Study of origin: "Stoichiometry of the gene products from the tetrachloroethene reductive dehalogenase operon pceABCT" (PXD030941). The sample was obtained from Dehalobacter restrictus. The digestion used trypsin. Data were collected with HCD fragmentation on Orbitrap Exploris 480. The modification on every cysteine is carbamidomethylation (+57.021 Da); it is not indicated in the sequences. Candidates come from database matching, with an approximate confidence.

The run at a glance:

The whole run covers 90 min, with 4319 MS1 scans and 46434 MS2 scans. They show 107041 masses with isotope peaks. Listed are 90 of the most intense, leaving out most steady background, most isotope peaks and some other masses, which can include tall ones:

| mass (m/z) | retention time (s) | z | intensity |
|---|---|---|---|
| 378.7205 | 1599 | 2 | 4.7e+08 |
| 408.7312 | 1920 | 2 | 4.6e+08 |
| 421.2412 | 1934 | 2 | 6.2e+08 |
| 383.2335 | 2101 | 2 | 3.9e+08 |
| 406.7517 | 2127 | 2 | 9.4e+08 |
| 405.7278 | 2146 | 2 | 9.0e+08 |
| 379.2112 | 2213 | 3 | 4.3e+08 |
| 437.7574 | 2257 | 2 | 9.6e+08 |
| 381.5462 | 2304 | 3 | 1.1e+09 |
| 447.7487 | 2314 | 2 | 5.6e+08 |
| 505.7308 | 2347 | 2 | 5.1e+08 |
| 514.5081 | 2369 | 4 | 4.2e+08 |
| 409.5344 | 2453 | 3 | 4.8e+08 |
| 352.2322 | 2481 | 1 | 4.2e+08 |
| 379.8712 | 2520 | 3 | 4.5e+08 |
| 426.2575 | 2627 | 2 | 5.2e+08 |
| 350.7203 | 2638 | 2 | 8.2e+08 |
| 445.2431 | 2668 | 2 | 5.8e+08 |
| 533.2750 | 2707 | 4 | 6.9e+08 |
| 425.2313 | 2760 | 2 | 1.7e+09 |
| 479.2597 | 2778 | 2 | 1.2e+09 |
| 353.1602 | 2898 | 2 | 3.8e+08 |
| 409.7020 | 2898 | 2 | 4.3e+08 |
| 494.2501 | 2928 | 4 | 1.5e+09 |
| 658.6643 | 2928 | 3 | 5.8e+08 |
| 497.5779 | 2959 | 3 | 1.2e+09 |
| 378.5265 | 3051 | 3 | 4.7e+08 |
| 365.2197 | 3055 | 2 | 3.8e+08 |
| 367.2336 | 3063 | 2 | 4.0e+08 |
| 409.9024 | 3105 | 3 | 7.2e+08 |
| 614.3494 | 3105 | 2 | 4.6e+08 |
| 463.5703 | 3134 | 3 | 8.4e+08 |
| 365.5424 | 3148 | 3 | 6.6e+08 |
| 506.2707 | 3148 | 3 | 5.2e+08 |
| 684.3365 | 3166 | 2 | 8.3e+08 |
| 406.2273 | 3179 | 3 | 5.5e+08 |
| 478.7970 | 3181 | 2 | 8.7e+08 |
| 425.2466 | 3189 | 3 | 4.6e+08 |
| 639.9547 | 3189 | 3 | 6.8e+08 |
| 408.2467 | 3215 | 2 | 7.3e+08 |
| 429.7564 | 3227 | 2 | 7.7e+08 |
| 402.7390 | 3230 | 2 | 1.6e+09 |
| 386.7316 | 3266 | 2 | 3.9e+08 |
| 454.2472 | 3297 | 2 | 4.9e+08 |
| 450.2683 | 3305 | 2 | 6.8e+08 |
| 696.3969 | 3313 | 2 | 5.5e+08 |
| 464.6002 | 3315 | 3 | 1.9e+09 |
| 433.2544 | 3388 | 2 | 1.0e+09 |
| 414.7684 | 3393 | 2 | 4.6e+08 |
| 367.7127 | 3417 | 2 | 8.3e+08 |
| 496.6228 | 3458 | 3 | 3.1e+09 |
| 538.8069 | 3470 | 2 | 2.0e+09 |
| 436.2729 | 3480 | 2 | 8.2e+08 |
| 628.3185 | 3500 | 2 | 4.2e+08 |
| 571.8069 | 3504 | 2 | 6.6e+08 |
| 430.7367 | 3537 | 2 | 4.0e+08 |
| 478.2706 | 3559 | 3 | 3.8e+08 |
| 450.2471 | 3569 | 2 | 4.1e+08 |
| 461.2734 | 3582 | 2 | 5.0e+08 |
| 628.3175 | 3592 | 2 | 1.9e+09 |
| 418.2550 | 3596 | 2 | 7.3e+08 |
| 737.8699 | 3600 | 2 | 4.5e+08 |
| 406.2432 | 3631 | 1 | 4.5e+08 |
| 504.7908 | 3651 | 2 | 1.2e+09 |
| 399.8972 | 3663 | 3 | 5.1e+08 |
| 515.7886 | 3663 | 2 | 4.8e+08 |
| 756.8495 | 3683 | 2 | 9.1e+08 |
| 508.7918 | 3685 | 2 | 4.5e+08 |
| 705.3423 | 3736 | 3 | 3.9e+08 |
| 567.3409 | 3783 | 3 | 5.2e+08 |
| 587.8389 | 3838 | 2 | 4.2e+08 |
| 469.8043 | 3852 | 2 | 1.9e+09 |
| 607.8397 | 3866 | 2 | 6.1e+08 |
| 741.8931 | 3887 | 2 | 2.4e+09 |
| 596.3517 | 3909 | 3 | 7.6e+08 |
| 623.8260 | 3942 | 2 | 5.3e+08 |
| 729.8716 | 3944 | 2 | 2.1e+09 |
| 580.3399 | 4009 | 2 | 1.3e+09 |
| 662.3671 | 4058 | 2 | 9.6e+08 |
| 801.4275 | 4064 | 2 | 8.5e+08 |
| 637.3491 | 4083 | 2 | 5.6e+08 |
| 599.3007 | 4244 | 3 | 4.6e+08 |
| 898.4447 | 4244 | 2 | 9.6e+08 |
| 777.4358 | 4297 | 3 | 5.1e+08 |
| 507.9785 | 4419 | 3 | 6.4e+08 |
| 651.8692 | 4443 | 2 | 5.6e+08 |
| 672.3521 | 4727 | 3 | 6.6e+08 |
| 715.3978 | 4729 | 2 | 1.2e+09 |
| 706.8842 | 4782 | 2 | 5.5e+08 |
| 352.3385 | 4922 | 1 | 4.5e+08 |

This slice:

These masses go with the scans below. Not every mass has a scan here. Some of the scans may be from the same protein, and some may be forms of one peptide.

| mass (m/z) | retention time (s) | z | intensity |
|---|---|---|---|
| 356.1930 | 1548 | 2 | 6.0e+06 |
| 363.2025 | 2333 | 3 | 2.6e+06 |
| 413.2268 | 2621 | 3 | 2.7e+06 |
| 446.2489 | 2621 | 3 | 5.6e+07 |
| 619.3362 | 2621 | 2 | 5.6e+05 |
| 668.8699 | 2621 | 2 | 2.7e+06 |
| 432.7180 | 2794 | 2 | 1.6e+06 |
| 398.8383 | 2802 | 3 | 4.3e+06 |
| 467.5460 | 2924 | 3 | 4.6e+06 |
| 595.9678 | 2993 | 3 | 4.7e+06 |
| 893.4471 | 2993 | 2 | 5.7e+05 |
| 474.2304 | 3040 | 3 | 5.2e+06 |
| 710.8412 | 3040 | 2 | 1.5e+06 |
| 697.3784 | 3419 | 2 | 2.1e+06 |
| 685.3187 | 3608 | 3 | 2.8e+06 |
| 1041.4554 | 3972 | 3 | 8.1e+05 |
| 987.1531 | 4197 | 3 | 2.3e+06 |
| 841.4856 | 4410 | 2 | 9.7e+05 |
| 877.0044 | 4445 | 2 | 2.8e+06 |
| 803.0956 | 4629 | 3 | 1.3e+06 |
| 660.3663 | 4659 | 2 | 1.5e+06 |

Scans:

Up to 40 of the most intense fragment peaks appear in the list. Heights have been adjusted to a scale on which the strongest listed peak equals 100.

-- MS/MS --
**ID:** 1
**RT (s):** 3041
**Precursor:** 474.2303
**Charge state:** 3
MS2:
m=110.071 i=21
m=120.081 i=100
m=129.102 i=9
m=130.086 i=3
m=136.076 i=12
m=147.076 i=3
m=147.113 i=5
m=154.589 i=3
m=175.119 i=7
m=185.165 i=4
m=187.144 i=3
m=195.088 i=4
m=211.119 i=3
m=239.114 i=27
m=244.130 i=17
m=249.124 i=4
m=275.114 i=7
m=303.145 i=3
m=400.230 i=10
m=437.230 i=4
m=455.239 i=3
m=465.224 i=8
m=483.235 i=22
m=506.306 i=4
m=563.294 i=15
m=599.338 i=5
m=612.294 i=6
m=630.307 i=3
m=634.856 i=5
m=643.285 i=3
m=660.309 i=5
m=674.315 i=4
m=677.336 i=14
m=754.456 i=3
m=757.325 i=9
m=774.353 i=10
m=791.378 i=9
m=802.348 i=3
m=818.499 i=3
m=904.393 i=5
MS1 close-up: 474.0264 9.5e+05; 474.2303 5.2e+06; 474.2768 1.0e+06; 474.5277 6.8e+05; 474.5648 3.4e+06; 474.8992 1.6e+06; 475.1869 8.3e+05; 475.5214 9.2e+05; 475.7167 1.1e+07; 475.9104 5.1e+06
What it could be:
  HTPFFNNYRPQ (confident, 99%)
Explained peaks: 110.07 H immonium, 120.08 F immonium, 136.08 Y immonium, 147.08 y1, 211.12 a2, 239.11 b2, 244.13 y2, 400.23 y3, 455.24 a4, 465.22 b4-H2O, 483.24 b4, 563.29 y4, 612.29 b5-H2O, 630.31 b5, 660.31 y5-NH3, 677.34 y5, 774.35 y6-NH3, 791.38 y6

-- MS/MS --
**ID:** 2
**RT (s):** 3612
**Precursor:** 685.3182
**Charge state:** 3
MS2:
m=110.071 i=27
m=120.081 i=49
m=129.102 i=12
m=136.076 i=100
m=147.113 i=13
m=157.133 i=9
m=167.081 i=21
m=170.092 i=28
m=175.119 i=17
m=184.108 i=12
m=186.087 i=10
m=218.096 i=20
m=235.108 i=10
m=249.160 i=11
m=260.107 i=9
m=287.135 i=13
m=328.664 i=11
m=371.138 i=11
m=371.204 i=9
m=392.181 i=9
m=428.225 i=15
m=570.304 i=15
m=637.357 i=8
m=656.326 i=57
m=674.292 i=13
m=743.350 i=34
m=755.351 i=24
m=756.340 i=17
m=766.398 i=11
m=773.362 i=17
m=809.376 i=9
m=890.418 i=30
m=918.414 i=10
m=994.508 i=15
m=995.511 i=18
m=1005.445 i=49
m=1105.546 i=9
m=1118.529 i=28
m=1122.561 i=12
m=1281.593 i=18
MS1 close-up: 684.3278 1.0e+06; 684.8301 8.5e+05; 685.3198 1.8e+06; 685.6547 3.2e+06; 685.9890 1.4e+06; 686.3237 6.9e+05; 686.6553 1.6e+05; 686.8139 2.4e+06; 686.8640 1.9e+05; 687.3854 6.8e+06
What it could be:
  QMQTGQVYLDFSPMGHSK (confident, 99%)
Source protein: L-aspartate oxidase (nadB, A0A857DDT2)
Explained peaks: 110.07 H immonium, 120.08 F immonium, 129.10 y1-H2O, 136.08 Y immonium, 147.11 y1, 186.09 int. GQ, 235.11 int. FS, 260.11 b2, 287.14 int. QTG, 328.66 y6++, 371.14 b3-NH3, 371.20 y3, 392.18 int. YLD, 428.23 y4, 674.29 b6, 743.35 y7, 755.35 b7-H2O, 756.34 b7-NH3, 773.36 b7, 890.42 y8, 918.41 b8-H2O, 1005.45 y9, 1118.53 y10, 1281.59 y11
Probable co-eluting peptide: NMQDIEFTIEK (2+, m/z 684.33): 637.36 y5, 766.40 y6, 994.51 y8, 1122.56 y9

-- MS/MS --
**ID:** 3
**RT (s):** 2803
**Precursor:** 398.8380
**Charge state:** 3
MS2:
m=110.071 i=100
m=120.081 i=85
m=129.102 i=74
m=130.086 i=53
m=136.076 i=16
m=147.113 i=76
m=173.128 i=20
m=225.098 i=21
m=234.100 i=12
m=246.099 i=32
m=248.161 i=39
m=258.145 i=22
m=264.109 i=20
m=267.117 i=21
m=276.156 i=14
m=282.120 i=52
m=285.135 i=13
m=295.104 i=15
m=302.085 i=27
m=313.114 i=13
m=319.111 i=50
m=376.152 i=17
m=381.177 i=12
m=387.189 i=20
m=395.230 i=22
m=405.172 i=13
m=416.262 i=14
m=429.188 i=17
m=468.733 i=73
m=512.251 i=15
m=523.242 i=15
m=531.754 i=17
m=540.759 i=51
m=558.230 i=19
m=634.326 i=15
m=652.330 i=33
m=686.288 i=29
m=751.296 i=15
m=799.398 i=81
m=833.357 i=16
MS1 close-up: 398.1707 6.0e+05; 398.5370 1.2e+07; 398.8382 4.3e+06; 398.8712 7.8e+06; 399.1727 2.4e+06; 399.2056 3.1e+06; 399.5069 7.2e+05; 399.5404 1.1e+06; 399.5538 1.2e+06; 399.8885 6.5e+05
What it could be: not identified

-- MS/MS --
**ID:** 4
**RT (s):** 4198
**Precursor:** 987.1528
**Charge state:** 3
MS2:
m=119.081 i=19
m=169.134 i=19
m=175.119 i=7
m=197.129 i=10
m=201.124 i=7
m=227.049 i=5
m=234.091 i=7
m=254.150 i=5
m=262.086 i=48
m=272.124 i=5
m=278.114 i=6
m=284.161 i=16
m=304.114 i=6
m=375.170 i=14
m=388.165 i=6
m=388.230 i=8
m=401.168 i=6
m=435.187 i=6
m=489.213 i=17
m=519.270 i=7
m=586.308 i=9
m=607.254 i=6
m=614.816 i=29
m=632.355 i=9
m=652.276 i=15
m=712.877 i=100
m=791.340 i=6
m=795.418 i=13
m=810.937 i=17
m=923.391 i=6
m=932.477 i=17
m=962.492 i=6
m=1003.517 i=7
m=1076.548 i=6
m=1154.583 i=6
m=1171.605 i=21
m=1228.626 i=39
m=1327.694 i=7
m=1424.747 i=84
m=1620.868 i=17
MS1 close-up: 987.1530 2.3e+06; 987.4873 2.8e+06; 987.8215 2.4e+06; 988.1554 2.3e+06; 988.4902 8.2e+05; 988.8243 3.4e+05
What it could be:
  TCLNYGVDISTDPVPVGPAAHYLMGGVR (confident, 99%)
Source protein: L-aspartate oxidase (nadB, A0A857DDT2)
Explained peaks: 169.13 int. PV-CO, 175.12 y1, 197.13 int. PV, 201.12 int. IS, 234.09 a2, 254.15 int. PVG, 262.09 b2, 272.12 int. GVD, 278.11 int. NY, 304.11 int. STD, 375.17 b3, 388.17 int. CLN, 388.23 y4, 401.17 int. STDP, 435.19 int. YGVD, 489.21 b4, 519.27 y5, 586.31 y11++, 614.82 y12++, 632.36 y6, 652.28 b5, 712.88 y14++, 791.34 b7-NH3, 795.42 y7, 810.94 y16++, 923.39 b8, 932.48 y8, 962.49 y19++, 1003.52 y9, 1076.55 y21++, 1154.58 y23++, 1171.61 y11, 1228.63 y12, 1327.69 y13, 1424.75 y14, 1620.87 y16

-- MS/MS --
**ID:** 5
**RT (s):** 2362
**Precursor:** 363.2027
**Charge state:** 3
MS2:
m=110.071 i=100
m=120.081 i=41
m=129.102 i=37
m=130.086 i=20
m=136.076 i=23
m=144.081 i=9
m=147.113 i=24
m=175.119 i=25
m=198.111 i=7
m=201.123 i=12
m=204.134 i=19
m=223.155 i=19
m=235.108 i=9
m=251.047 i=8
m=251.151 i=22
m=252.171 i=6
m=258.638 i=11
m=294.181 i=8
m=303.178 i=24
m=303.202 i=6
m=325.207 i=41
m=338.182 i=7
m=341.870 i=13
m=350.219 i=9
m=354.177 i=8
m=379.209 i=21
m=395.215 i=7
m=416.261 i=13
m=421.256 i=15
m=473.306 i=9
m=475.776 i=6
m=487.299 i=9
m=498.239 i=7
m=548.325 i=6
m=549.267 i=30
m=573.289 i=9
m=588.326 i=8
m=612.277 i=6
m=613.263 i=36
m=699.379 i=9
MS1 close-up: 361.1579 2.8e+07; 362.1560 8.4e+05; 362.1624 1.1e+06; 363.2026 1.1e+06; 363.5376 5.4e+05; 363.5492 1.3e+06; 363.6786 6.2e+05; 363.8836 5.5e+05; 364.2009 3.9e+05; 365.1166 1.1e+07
What it could be: no reliable match

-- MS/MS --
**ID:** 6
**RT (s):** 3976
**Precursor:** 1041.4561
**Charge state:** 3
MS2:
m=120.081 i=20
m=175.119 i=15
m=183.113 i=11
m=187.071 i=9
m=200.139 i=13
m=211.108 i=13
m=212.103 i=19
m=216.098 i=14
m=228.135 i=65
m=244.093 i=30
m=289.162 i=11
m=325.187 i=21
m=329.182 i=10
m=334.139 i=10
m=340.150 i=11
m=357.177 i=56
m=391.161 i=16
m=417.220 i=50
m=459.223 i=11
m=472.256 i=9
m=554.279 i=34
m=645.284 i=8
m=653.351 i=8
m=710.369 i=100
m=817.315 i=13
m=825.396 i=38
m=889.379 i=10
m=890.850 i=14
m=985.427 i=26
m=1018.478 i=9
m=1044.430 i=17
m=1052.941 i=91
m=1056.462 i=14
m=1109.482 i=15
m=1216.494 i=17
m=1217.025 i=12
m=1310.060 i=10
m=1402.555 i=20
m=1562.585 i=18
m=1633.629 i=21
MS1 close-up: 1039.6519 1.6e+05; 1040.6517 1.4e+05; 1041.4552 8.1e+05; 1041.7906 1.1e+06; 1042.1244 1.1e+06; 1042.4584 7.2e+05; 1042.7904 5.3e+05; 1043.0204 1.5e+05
What it could be:
  INEFGETNLPNLFACGECACN[+0.9840]GVHGANR (confident, 99%)
Source protein: L-aspartate oxidase (nadB, A0A857DDT2)
Explained peaks: 120.08 F immonium, 175.12 y1, 187.07 int. GE, 200.14 a2, 211.11 b2-NH3, 212.10 int. PN, 216.10 int. TN, 228.14 b2, 244.09 int. NE, 289.16 y2, 325.19 int. NLP, 329.18 a3, 334.14 int. EFG, 340.15 b3-NH3, 357.18 b3, 391.16 int. NEF, 417.22 y4, 472.26 int. PNLF, 554.28 y5, 653.35 y6, 710.37 y7, 817.32 y15++, 825.40 y8, 890.85 y16++, 985.43 y9, 1018.48 b9, 1044.43 y19-NH3++, 1052.94 y19++, 1056.46 y10, 1109.48 y20++, 1216.49 y11, 1217.03 y22++, 1310.06 y24++, 1402.56 y13, 1562.59 y14, 1633.63 y15

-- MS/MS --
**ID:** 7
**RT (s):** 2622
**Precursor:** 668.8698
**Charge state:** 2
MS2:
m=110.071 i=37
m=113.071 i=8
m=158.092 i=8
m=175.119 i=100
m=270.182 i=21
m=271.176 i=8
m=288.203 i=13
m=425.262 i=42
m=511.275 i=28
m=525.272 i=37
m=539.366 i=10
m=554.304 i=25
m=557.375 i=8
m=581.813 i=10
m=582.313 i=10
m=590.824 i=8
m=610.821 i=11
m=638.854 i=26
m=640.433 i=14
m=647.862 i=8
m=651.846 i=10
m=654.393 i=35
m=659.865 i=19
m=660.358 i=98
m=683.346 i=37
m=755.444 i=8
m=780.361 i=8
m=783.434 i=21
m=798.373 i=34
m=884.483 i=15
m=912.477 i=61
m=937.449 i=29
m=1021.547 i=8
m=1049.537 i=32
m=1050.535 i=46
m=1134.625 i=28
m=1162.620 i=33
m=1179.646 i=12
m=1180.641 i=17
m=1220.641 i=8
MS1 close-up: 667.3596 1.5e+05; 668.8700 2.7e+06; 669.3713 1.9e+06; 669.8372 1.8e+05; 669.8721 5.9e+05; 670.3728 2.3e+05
What it could be:
  VGIIRDEEHLR (confident, 99%)
Source protein: L-aspartate oxidase (nadB, A0A857DDT2)
Explained peaks: 110.07 H immonium, 158.09 y1-NH3, 175.12 y1, 270.18 b3, 271.18 y2-NH3, 288.20 y2, 425.26 y3, 525.27 b9++, 539.37 b5, 554.30 y4, 581.81 b10++, 582.31 y9-NH3++, 590.82 y9++, 610.82 y10-NH3++, 654.39 b6, 659.87 parent-H2O++, 660.36 parent-NH3++, 683.35 y5, 755.44 a7, 780.36 y6-H2O, 783.43 b7, 798.37 y6, 884.48 a8, 912.48 b8, 937.45 y7-NH3, 1021.55 a9, 1049.54 b9, 1050.54 y8-NH3, 1134.63 a10, 1162.62 b10, 1180.64 y9, 1220.64 y10-NH3

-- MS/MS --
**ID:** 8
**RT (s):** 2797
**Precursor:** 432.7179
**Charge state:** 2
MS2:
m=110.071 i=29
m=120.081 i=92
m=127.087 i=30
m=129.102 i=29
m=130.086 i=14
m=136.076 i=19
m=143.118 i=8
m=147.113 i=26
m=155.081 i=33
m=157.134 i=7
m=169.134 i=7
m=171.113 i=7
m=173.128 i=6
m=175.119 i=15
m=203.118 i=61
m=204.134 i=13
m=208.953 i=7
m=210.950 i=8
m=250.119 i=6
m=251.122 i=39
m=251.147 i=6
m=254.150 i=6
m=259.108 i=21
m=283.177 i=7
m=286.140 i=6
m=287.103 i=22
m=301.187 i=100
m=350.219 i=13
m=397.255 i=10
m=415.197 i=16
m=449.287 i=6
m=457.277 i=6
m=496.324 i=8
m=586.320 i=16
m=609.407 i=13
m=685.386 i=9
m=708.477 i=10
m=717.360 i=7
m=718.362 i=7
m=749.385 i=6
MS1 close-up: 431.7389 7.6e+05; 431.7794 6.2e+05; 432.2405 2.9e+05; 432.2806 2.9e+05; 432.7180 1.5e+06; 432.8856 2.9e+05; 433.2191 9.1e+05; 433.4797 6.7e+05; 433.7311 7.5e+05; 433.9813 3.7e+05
What it could be:
  FMEGVPGK (confident, 99%)
Source protein: L-aspartate oxidase (nadB, A0A857DDT2)
Explained peaks: 120.08 F immonium, 127.09 int. PG-CO, 129.10 y1-H2O, 130.09 y1-NH3, 147.11 y1, 155.08 int. PG, 204.13 y2, 251.12 a2, 254.15 int. GVP, 283.18 y3-H2O, 286.14 int. EGV, 301.19 y3, 457.28 y5, 586.32 y6, 717.36 y7

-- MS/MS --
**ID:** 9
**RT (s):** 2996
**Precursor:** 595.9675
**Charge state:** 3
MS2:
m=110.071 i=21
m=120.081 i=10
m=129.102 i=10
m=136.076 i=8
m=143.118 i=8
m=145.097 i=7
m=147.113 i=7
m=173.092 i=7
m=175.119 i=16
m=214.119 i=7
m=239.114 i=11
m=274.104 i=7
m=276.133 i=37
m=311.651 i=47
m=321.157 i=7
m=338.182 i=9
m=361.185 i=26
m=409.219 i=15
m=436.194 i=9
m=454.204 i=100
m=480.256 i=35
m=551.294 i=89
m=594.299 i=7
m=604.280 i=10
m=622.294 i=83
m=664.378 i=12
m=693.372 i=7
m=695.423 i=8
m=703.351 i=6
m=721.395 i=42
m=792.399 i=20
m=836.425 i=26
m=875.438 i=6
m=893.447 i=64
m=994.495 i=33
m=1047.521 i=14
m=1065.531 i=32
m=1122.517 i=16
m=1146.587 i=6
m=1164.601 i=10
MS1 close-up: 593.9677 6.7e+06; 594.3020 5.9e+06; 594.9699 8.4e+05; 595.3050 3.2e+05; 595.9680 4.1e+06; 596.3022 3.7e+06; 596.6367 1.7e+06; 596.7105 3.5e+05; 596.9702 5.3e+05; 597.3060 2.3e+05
What it could be:
  HTTNPAVATGDGIAAAYR (confident, 99%)
Source protein: L-aspartate oxidase (nadB, A0A857DDT2)
Explained peaks: 110.07 H immonium, 136.08 Y immonium, 145.10 int. AT-CO, 173.09 int. AT, 175.12 y1, 214.12 int. AAA, 239.11 b2, 274.10 int. TGD, 276.13 b5++, 311.65 b6++, 321.16 y2-NH3, 338.18 y2, 361.19 b7++, 409.22 y3, 436.19 b4-H2O, 454.20 b4, 480.26 y4, 551.29 y5, 594.30 a6, 604.28 b6-H2O, 622.29 b6, 664.38 y6, 703.35 b7-H2O, 721.40 y7, 792.40 b8, 836.43 y8, 875.44 b9-H2O, 893.45 b9, 994.50 y10, 1047.52 y11-H2O, 1065.53 y11, 1122.52 b12, 1146.59 y12-H2O, 1164.60 y12

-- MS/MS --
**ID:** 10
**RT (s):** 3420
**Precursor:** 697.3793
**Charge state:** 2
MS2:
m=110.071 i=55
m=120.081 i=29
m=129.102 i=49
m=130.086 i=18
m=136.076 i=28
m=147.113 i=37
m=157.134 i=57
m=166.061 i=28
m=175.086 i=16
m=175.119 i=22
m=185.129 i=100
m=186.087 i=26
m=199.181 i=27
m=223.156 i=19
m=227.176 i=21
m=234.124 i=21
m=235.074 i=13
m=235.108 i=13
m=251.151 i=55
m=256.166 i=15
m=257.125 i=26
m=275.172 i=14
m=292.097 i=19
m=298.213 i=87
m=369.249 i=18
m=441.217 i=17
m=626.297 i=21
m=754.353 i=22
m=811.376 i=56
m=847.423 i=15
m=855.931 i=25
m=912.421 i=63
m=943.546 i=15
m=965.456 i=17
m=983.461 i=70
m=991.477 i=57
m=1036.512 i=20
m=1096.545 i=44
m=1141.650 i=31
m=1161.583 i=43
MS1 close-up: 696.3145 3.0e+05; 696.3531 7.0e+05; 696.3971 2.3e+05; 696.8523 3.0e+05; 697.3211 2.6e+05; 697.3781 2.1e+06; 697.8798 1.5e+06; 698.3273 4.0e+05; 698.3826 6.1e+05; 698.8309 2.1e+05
What it could be:
  AIILATGGAGQMYK (confident, 99%)
Source protein: L-aspartate oxidase (nadB, A0A857DDT2)
Explained peaks: 129.10 y1-H2O, 130.09 y1-NH3, 136.08 Y immonium, 147.11 y1, 157.13 a2, 185.13 b2, 186.09 int. GQ, 199.18 int. II-CO, 227.18 int. II, 257.13 int. AGQ, 298.21 b3, 441.22 y3, 626.30 y5, 754.35 y7, 811.38 y8, 912.42 y9, 965.46 y10-H2O, 983.46 y10, 1096.55 y11

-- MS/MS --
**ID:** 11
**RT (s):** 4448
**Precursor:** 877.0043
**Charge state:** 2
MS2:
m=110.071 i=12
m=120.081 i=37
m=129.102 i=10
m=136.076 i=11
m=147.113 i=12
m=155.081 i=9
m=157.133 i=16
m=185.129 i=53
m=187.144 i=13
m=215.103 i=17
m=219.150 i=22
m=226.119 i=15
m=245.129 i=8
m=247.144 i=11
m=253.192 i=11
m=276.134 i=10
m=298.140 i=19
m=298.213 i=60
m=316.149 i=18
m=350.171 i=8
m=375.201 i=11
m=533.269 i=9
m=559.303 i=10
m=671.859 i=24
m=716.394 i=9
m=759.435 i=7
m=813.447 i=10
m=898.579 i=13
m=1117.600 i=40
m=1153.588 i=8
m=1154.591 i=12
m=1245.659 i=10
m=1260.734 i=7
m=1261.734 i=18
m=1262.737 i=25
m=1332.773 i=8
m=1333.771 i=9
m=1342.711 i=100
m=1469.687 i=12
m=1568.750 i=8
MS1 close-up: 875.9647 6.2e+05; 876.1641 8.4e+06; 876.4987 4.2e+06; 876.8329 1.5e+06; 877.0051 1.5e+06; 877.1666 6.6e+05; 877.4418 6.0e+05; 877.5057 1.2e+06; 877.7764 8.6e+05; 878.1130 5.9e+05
What it could be:
  ALLLPGAPNFLISEAAR (fairly confident, 90%)
Source protein: L-aspartate oxidase (nadB, A0A857DDT2)
Explained peaks: 120.08 F immonium, 155.08 int. PG, 157.13 a2, 185.13 b2, 226.12 int. PGA, 298.21 b3, 375.20 int. NFL, 533.27 y5, 559.30 y10++, 671.86 y13++, 759.44 y7, 1117.60 y10, 1245.66 y12, 1342.71 y13

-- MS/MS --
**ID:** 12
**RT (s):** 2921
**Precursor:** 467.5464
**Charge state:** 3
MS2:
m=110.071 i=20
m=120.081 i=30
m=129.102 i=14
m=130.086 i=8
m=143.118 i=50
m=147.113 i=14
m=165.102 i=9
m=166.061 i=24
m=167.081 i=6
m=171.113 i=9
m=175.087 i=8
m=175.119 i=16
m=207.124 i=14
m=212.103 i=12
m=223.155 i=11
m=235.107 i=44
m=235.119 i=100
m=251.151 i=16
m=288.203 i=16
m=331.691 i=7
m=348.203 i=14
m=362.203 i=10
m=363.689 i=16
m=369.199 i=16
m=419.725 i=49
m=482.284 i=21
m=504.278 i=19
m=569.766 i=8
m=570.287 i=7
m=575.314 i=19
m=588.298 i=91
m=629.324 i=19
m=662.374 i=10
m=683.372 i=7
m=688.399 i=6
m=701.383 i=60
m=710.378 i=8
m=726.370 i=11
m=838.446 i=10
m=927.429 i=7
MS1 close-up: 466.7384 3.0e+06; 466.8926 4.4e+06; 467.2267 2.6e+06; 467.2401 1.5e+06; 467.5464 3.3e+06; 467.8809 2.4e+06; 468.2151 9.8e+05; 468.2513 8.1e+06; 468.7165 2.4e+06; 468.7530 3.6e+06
What it could be:
  DFPNAEEHWQK (leaning, 75%)
Source protein: L-aspartate oxidase (nadB, A0A857DDT2), if the peptide is right
Explained peaks: 110.07 H immonium, 120.08 F immonium, 129.10 y1-H2O, 130.09 y1-NH3, 147.11 y1, 235.11 a2, 569.77 y9++, 927.43 y7

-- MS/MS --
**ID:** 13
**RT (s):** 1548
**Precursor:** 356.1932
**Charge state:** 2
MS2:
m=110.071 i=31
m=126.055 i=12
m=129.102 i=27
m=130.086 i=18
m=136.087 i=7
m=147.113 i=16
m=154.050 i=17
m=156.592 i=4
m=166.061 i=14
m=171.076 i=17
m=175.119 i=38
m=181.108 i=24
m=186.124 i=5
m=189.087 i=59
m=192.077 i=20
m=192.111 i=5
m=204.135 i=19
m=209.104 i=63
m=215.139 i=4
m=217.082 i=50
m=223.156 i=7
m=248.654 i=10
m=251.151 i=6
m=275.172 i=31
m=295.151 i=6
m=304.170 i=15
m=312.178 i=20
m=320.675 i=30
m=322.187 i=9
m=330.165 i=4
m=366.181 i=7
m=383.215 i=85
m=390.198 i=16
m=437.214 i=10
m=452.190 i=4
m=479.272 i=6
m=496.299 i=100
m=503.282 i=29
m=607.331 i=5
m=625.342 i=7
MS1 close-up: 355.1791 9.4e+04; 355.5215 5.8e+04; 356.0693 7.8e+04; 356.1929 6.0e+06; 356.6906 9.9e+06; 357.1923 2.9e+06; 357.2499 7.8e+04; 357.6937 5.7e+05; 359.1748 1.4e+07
What it could be:
  AHIDAGK (confident, 99%)
Explained peaks: 110.07 H immonium, 129.10 y1-H2O, 130.09 y1-NH3, 147.11 y1, 181.11 a2, 186.12 y2-H2O, 204.14 y2, 209.10 b2, 275.17 y3, 320.68 y6++, 322.19 b3, 390.20 y4, 437.21 b4, 503.28 y5

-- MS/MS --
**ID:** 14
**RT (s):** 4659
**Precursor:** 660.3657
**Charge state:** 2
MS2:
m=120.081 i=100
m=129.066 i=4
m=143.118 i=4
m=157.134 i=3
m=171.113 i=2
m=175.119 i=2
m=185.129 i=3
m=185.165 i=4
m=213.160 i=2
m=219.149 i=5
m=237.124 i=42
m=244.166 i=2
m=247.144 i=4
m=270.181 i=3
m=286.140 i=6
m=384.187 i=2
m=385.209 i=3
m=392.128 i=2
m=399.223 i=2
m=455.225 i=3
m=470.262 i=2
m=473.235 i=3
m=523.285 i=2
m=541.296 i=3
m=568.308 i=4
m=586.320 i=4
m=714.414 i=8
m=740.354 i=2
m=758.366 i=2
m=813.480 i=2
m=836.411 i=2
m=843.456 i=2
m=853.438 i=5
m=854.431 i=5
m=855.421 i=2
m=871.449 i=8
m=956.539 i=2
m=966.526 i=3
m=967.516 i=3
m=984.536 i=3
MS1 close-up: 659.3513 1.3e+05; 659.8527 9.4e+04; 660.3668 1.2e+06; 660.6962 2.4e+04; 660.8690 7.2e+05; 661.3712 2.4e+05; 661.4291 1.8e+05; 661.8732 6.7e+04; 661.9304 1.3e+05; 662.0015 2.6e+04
What it could be:
  LASNSLLDGLVFA (confident, 99%)
Source protein: L-aspartate oxidase (nadB, A0A857DDT2)
Explained peaks: 120.08 F immonium, 143.12 int. GL-CO, 157.13 a2, 171.11 int. GL, 185.13 b2, 185.17 int. LV-CO, 213.16 int. LV, 219.15 int. VF-CO, 237.12 y2, 244.17 a3, 247.14 int. VF, 270.18 int. GLV, 286.14 int. LDG, 385.21 int. DGLV, 399.22 int. LLDG, 455.23 b5-H2O, 473.24 b5, 568.31 b6-H2O, 586.32 b6, 843.46 a9, 853.44 b9-H2O, 854.43 b9-NH3, 871.45 b9, 956.54 a10, 966.53 b10-H2O, 967.52 b10-NH3, 984.54 b10

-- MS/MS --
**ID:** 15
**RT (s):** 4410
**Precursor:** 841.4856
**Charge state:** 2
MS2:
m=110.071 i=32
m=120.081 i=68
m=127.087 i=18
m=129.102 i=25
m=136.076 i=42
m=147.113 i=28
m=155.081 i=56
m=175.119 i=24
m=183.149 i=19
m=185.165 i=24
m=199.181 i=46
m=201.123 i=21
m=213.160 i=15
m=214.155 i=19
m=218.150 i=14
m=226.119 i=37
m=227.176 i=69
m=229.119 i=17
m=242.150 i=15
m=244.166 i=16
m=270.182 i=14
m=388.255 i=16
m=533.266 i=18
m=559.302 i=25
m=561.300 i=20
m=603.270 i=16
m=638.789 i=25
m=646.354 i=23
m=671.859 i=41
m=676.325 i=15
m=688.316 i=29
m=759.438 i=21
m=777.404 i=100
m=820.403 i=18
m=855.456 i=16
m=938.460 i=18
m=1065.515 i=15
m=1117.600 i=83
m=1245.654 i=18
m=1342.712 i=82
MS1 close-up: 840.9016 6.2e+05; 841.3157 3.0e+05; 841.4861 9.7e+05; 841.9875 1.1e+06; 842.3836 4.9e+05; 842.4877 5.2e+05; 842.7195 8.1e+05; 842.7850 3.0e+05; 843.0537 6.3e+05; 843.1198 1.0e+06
Relative to scan 11, the neutral mass is about 71.04 Da lighter. Recurring here: that scan's y5, y7, y10, y10++, y12, y13 and y13++. Moved by the same mass: that scan's b3 to 227.18 (b2 here).
What it could be:
  LLLPGAPNFLISEAAR (confident, 99%)
Source protein: L-aspartate oxidase (nadB, A0A857DDT2)
Explained peaks: 120.08 F immonium, 127.09 int. PG-CO, 155.08 int. PG, 175.12 y1, 199.18 a2, 201.12 int. IS, 226.12 int. PGA, 227.18 b2, 533.27 y5, 559.30 y10++, 646.35 y6, 671.86 y13++, 759.44 y7, 1117.60 y10, 1245.65 y12, 1342.71 y13

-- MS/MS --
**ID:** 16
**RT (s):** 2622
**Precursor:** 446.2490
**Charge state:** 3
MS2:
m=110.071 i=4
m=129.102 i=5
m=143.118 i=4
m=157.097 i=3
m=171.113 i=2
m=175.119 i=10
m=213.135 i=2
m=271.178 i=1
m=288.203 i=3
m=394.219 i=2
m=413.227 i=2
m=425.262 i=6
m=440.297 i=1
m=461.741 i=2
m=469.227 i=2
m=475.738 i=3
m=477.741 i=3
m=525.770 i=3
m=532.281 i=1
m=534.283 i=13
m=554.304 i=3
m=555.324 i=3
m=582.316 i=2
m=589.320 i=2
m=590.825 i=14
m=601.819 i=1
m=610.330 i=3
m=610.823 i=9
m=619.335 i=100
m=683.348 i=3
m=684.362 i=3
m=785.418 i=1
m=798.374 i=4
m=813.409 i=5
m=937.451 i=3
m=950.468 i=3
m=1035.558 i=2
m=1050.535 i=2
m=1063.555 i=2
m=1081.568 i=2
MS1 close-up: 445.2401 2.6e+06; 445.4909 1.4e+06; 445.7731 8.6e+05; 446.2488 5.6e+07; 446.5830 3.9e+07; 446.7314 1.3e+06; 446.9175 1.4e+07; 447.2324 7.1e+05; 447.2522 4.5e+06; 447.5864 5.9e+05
Same neutral mass as scan 7, at another charge and at about the same time. The peaks in common include that scan's y1, y2, y3, y4, y5, y6 and y9++.
What it could be:
  VGIIRDEEHLR (confident, 99%)
Source protein: L-aspartate oxidase (nadB, A0A857DDT2)
Explained peaks: 110.07 H immonium, 129.10 a2, 143.12 int. GI-CO, 157.10 b2, 171.11 int. GI, 175.12 y1, 213.14 y3++, 271.18 y2-NH3, 288.20 y2, 394.22 y9+++, 413.23 y10+++, 425.26 y3, 440.30 int. GIIR, 469.23 y7-NH3++, 477.74 y7++, 525.77 y8-NH3++, 534.28 y8++, 554.30 y4, 582.32 y9-NH3++, 590.83 y9++, 610.33 y10-H2O++, 610.82 y10-NH3++, 619.34 y10++, 683.35 y5, 798.37 y6, 937.45 y7-NH3, 1050.54 y8-NH3

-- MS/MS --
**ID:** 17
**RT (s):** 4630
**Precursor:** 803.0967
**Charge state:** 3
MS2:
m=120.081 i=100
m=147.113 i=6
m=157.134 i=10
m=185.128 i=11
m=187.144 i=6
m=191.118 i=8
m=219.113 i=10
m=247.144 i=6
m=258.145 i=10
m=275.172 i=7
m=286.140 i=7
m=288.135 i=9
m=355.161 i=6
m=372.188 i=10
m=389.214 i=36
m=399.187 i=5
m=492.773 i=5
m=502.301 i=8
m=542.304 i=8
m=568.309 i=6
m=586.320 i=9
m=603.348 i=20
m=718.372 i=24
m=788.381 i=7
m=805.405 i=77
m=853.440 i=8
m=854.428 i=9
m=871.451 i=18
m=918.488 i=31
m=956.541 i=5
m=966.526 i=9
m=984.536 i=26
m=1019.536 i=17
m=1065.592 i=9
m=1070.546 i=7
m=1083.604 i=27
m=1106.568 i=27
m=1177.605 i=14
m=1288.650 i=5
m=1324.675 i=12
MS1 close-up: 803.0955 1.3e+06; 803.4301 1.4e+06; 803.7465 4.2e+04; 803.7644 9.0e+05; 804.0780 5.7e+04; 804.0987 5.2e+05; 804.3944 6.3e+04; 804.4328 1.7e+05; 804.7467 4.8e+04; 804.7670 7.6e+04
Compared with scan 14, the neutral mass is about 1087.55 Da heavier. The peaks in common include that scan's b2, b6, b9 and b10. Shifted by that mass: that scan's y2 to 1324.68 (y12 here).
What it could be:
  LASNSLLDGLVFASTISDTINQK (confident, 99%)
Source protein: L-aspartate oxidase (nadB, A0A857DDT2)
Explained peaks: 120.08 F immonium, 147.11 y1, 157.13 a2, 185.13 b2, 191.12 int. FA-CO, 219.11 int. FA, 247.14 int. VF, 258.15 y2-NH3, 275.17 y2, 286.14 int. LDG, 372.19 y3-NH3, 389.21 y3, 502.30 y4, 568.31 b6-H2O, 586.32 b6, 603.35 y5, 718.37 y6, 788.38 y7-NH3, 805.41 y7, 853.44 b9-H2O, 854.43 b9-NH3, 871.45 b9, 918.49 y8, 956.54 a10, 966.53 b10-H2O, 984.54 b10, 1019.54 y9, 1065.59 b11-H2O, 1083.60 b11, 1106.57 y10, 1177.61 y11, 1324.68 y12

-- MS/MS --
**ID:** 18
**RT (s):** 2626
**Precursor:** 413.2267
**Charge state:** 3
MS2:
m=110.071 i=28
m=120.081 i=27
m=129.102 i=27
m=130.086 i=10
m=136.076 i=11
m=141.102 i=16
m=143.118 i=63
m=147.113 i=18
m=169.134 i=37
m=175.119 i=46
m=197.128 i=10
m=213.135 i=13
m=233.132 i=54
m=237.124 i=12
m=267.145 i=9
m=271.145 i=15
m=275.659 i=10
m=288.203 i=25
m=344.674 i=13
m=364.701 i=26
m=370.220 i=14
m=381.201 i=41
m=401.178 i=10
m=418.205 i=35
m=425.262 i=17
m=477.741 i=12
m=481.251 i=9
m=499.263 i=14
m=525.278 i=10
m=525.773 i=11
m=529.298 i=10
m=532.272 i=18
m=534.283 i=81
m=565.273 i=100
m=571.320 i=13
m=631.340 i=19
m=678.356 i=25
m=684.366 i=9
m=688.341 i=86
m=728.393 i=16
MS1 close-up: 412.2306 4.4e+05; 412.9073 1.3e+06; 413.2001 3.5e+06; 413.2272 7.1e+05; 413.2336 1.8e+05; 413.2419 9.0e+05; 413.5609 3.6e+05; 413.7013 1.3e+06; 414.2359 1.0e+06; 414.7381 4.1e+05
Relative to scan 7, this peptide measures about 99.07 Da lighter. The two peak together, so the shorter may have broken off the longer in the ion source. Recurring here: scan 7's y1, y2 and y3. Shifted by that mass: that scan's b7 to 684.37 (b6 here).
What it could be:
  GIIRDEEHLR (confident, 99%)
Source protein: L-aspartate oxidase (nadB, A0A857DDT2)
Explained peaks: 110.07 H immonium, 143.12 a2, 175.12 y1, 213.14 y3++, 288.20 y2, 401.18 int. RDE, 425.26 y3, 477.74 y7++, 525.28 y8-H2O++, 525.77 y8-NH3++, 534.28 y8++, 684.37 b6

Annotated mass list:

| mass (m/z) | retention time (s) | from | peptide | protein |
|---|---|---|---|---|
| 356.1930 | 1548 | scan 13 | AHIDAGK | - |
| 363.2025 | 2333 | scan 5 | unknown | - |
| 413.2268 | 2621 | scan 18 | GIIRDEEHLR | nadB |
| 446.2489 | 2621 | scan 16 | VGIIRDEEHLR | nadB |
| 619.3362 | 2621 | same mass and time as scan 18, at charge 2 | GIIRDEEHLR | nadB |
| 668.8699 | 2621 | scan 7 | VGIIRDEEHLR | nadB |
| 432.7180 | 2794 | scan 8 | FMEGVPGK | nadB |
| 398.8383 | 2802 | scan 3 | unknown | - |
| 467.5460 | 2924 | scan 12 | DFPNAEEHWQK (uncertain) | nadB, if the peptide is right |
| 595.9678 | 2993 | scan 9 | HTTNPAVATGDGIAAAYR | nadB |
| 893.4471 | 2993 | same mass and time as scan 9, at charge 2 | HTTNPAVATGDGIAAAYR | nadB |
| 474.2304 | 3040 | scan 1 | HTPFFNNYRPQ | - |
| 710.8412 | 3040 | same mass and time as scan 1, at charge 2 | HTPFFNNYRPQ | - |
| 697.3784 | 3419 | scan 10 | AIILATGGAGQMYK | nadB |
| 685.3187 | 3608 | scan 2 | QMQTGQVYLDFSPMGHSK | nadB |
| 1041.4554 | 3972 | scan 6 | INEFGETNLPNLFACGECACN[+0.9840]GVHGANR | nadB |
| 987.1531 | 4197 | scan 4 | TCLNYGVDISTDPVPVGPAAHYLMGGVR | nadB |
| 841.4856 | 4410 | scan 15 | LLLPGAPNFLISEAAR | nadB |
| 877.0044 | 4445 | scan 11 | ALLLPGAPNFLISEAAR | nadB |
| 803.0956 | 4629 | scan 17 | LASNSLLDGLVFASTISDTINQK | nadB |
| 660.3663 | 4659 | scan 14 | LASNSLLDGLVFA | nadB |

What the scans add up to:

- Scans 2, 4, 6, 7, 8, 9, 10, 11, 14, 15, 16, 17 and 18: 12 peptides of L-aspartate oxidase (nadB, A0A857DDT2). These scans cover residues 199-230, 247-263, 277-284, 299-316, 327-405 and 449-459 of its 537 residues. Scan 12 may belong here too.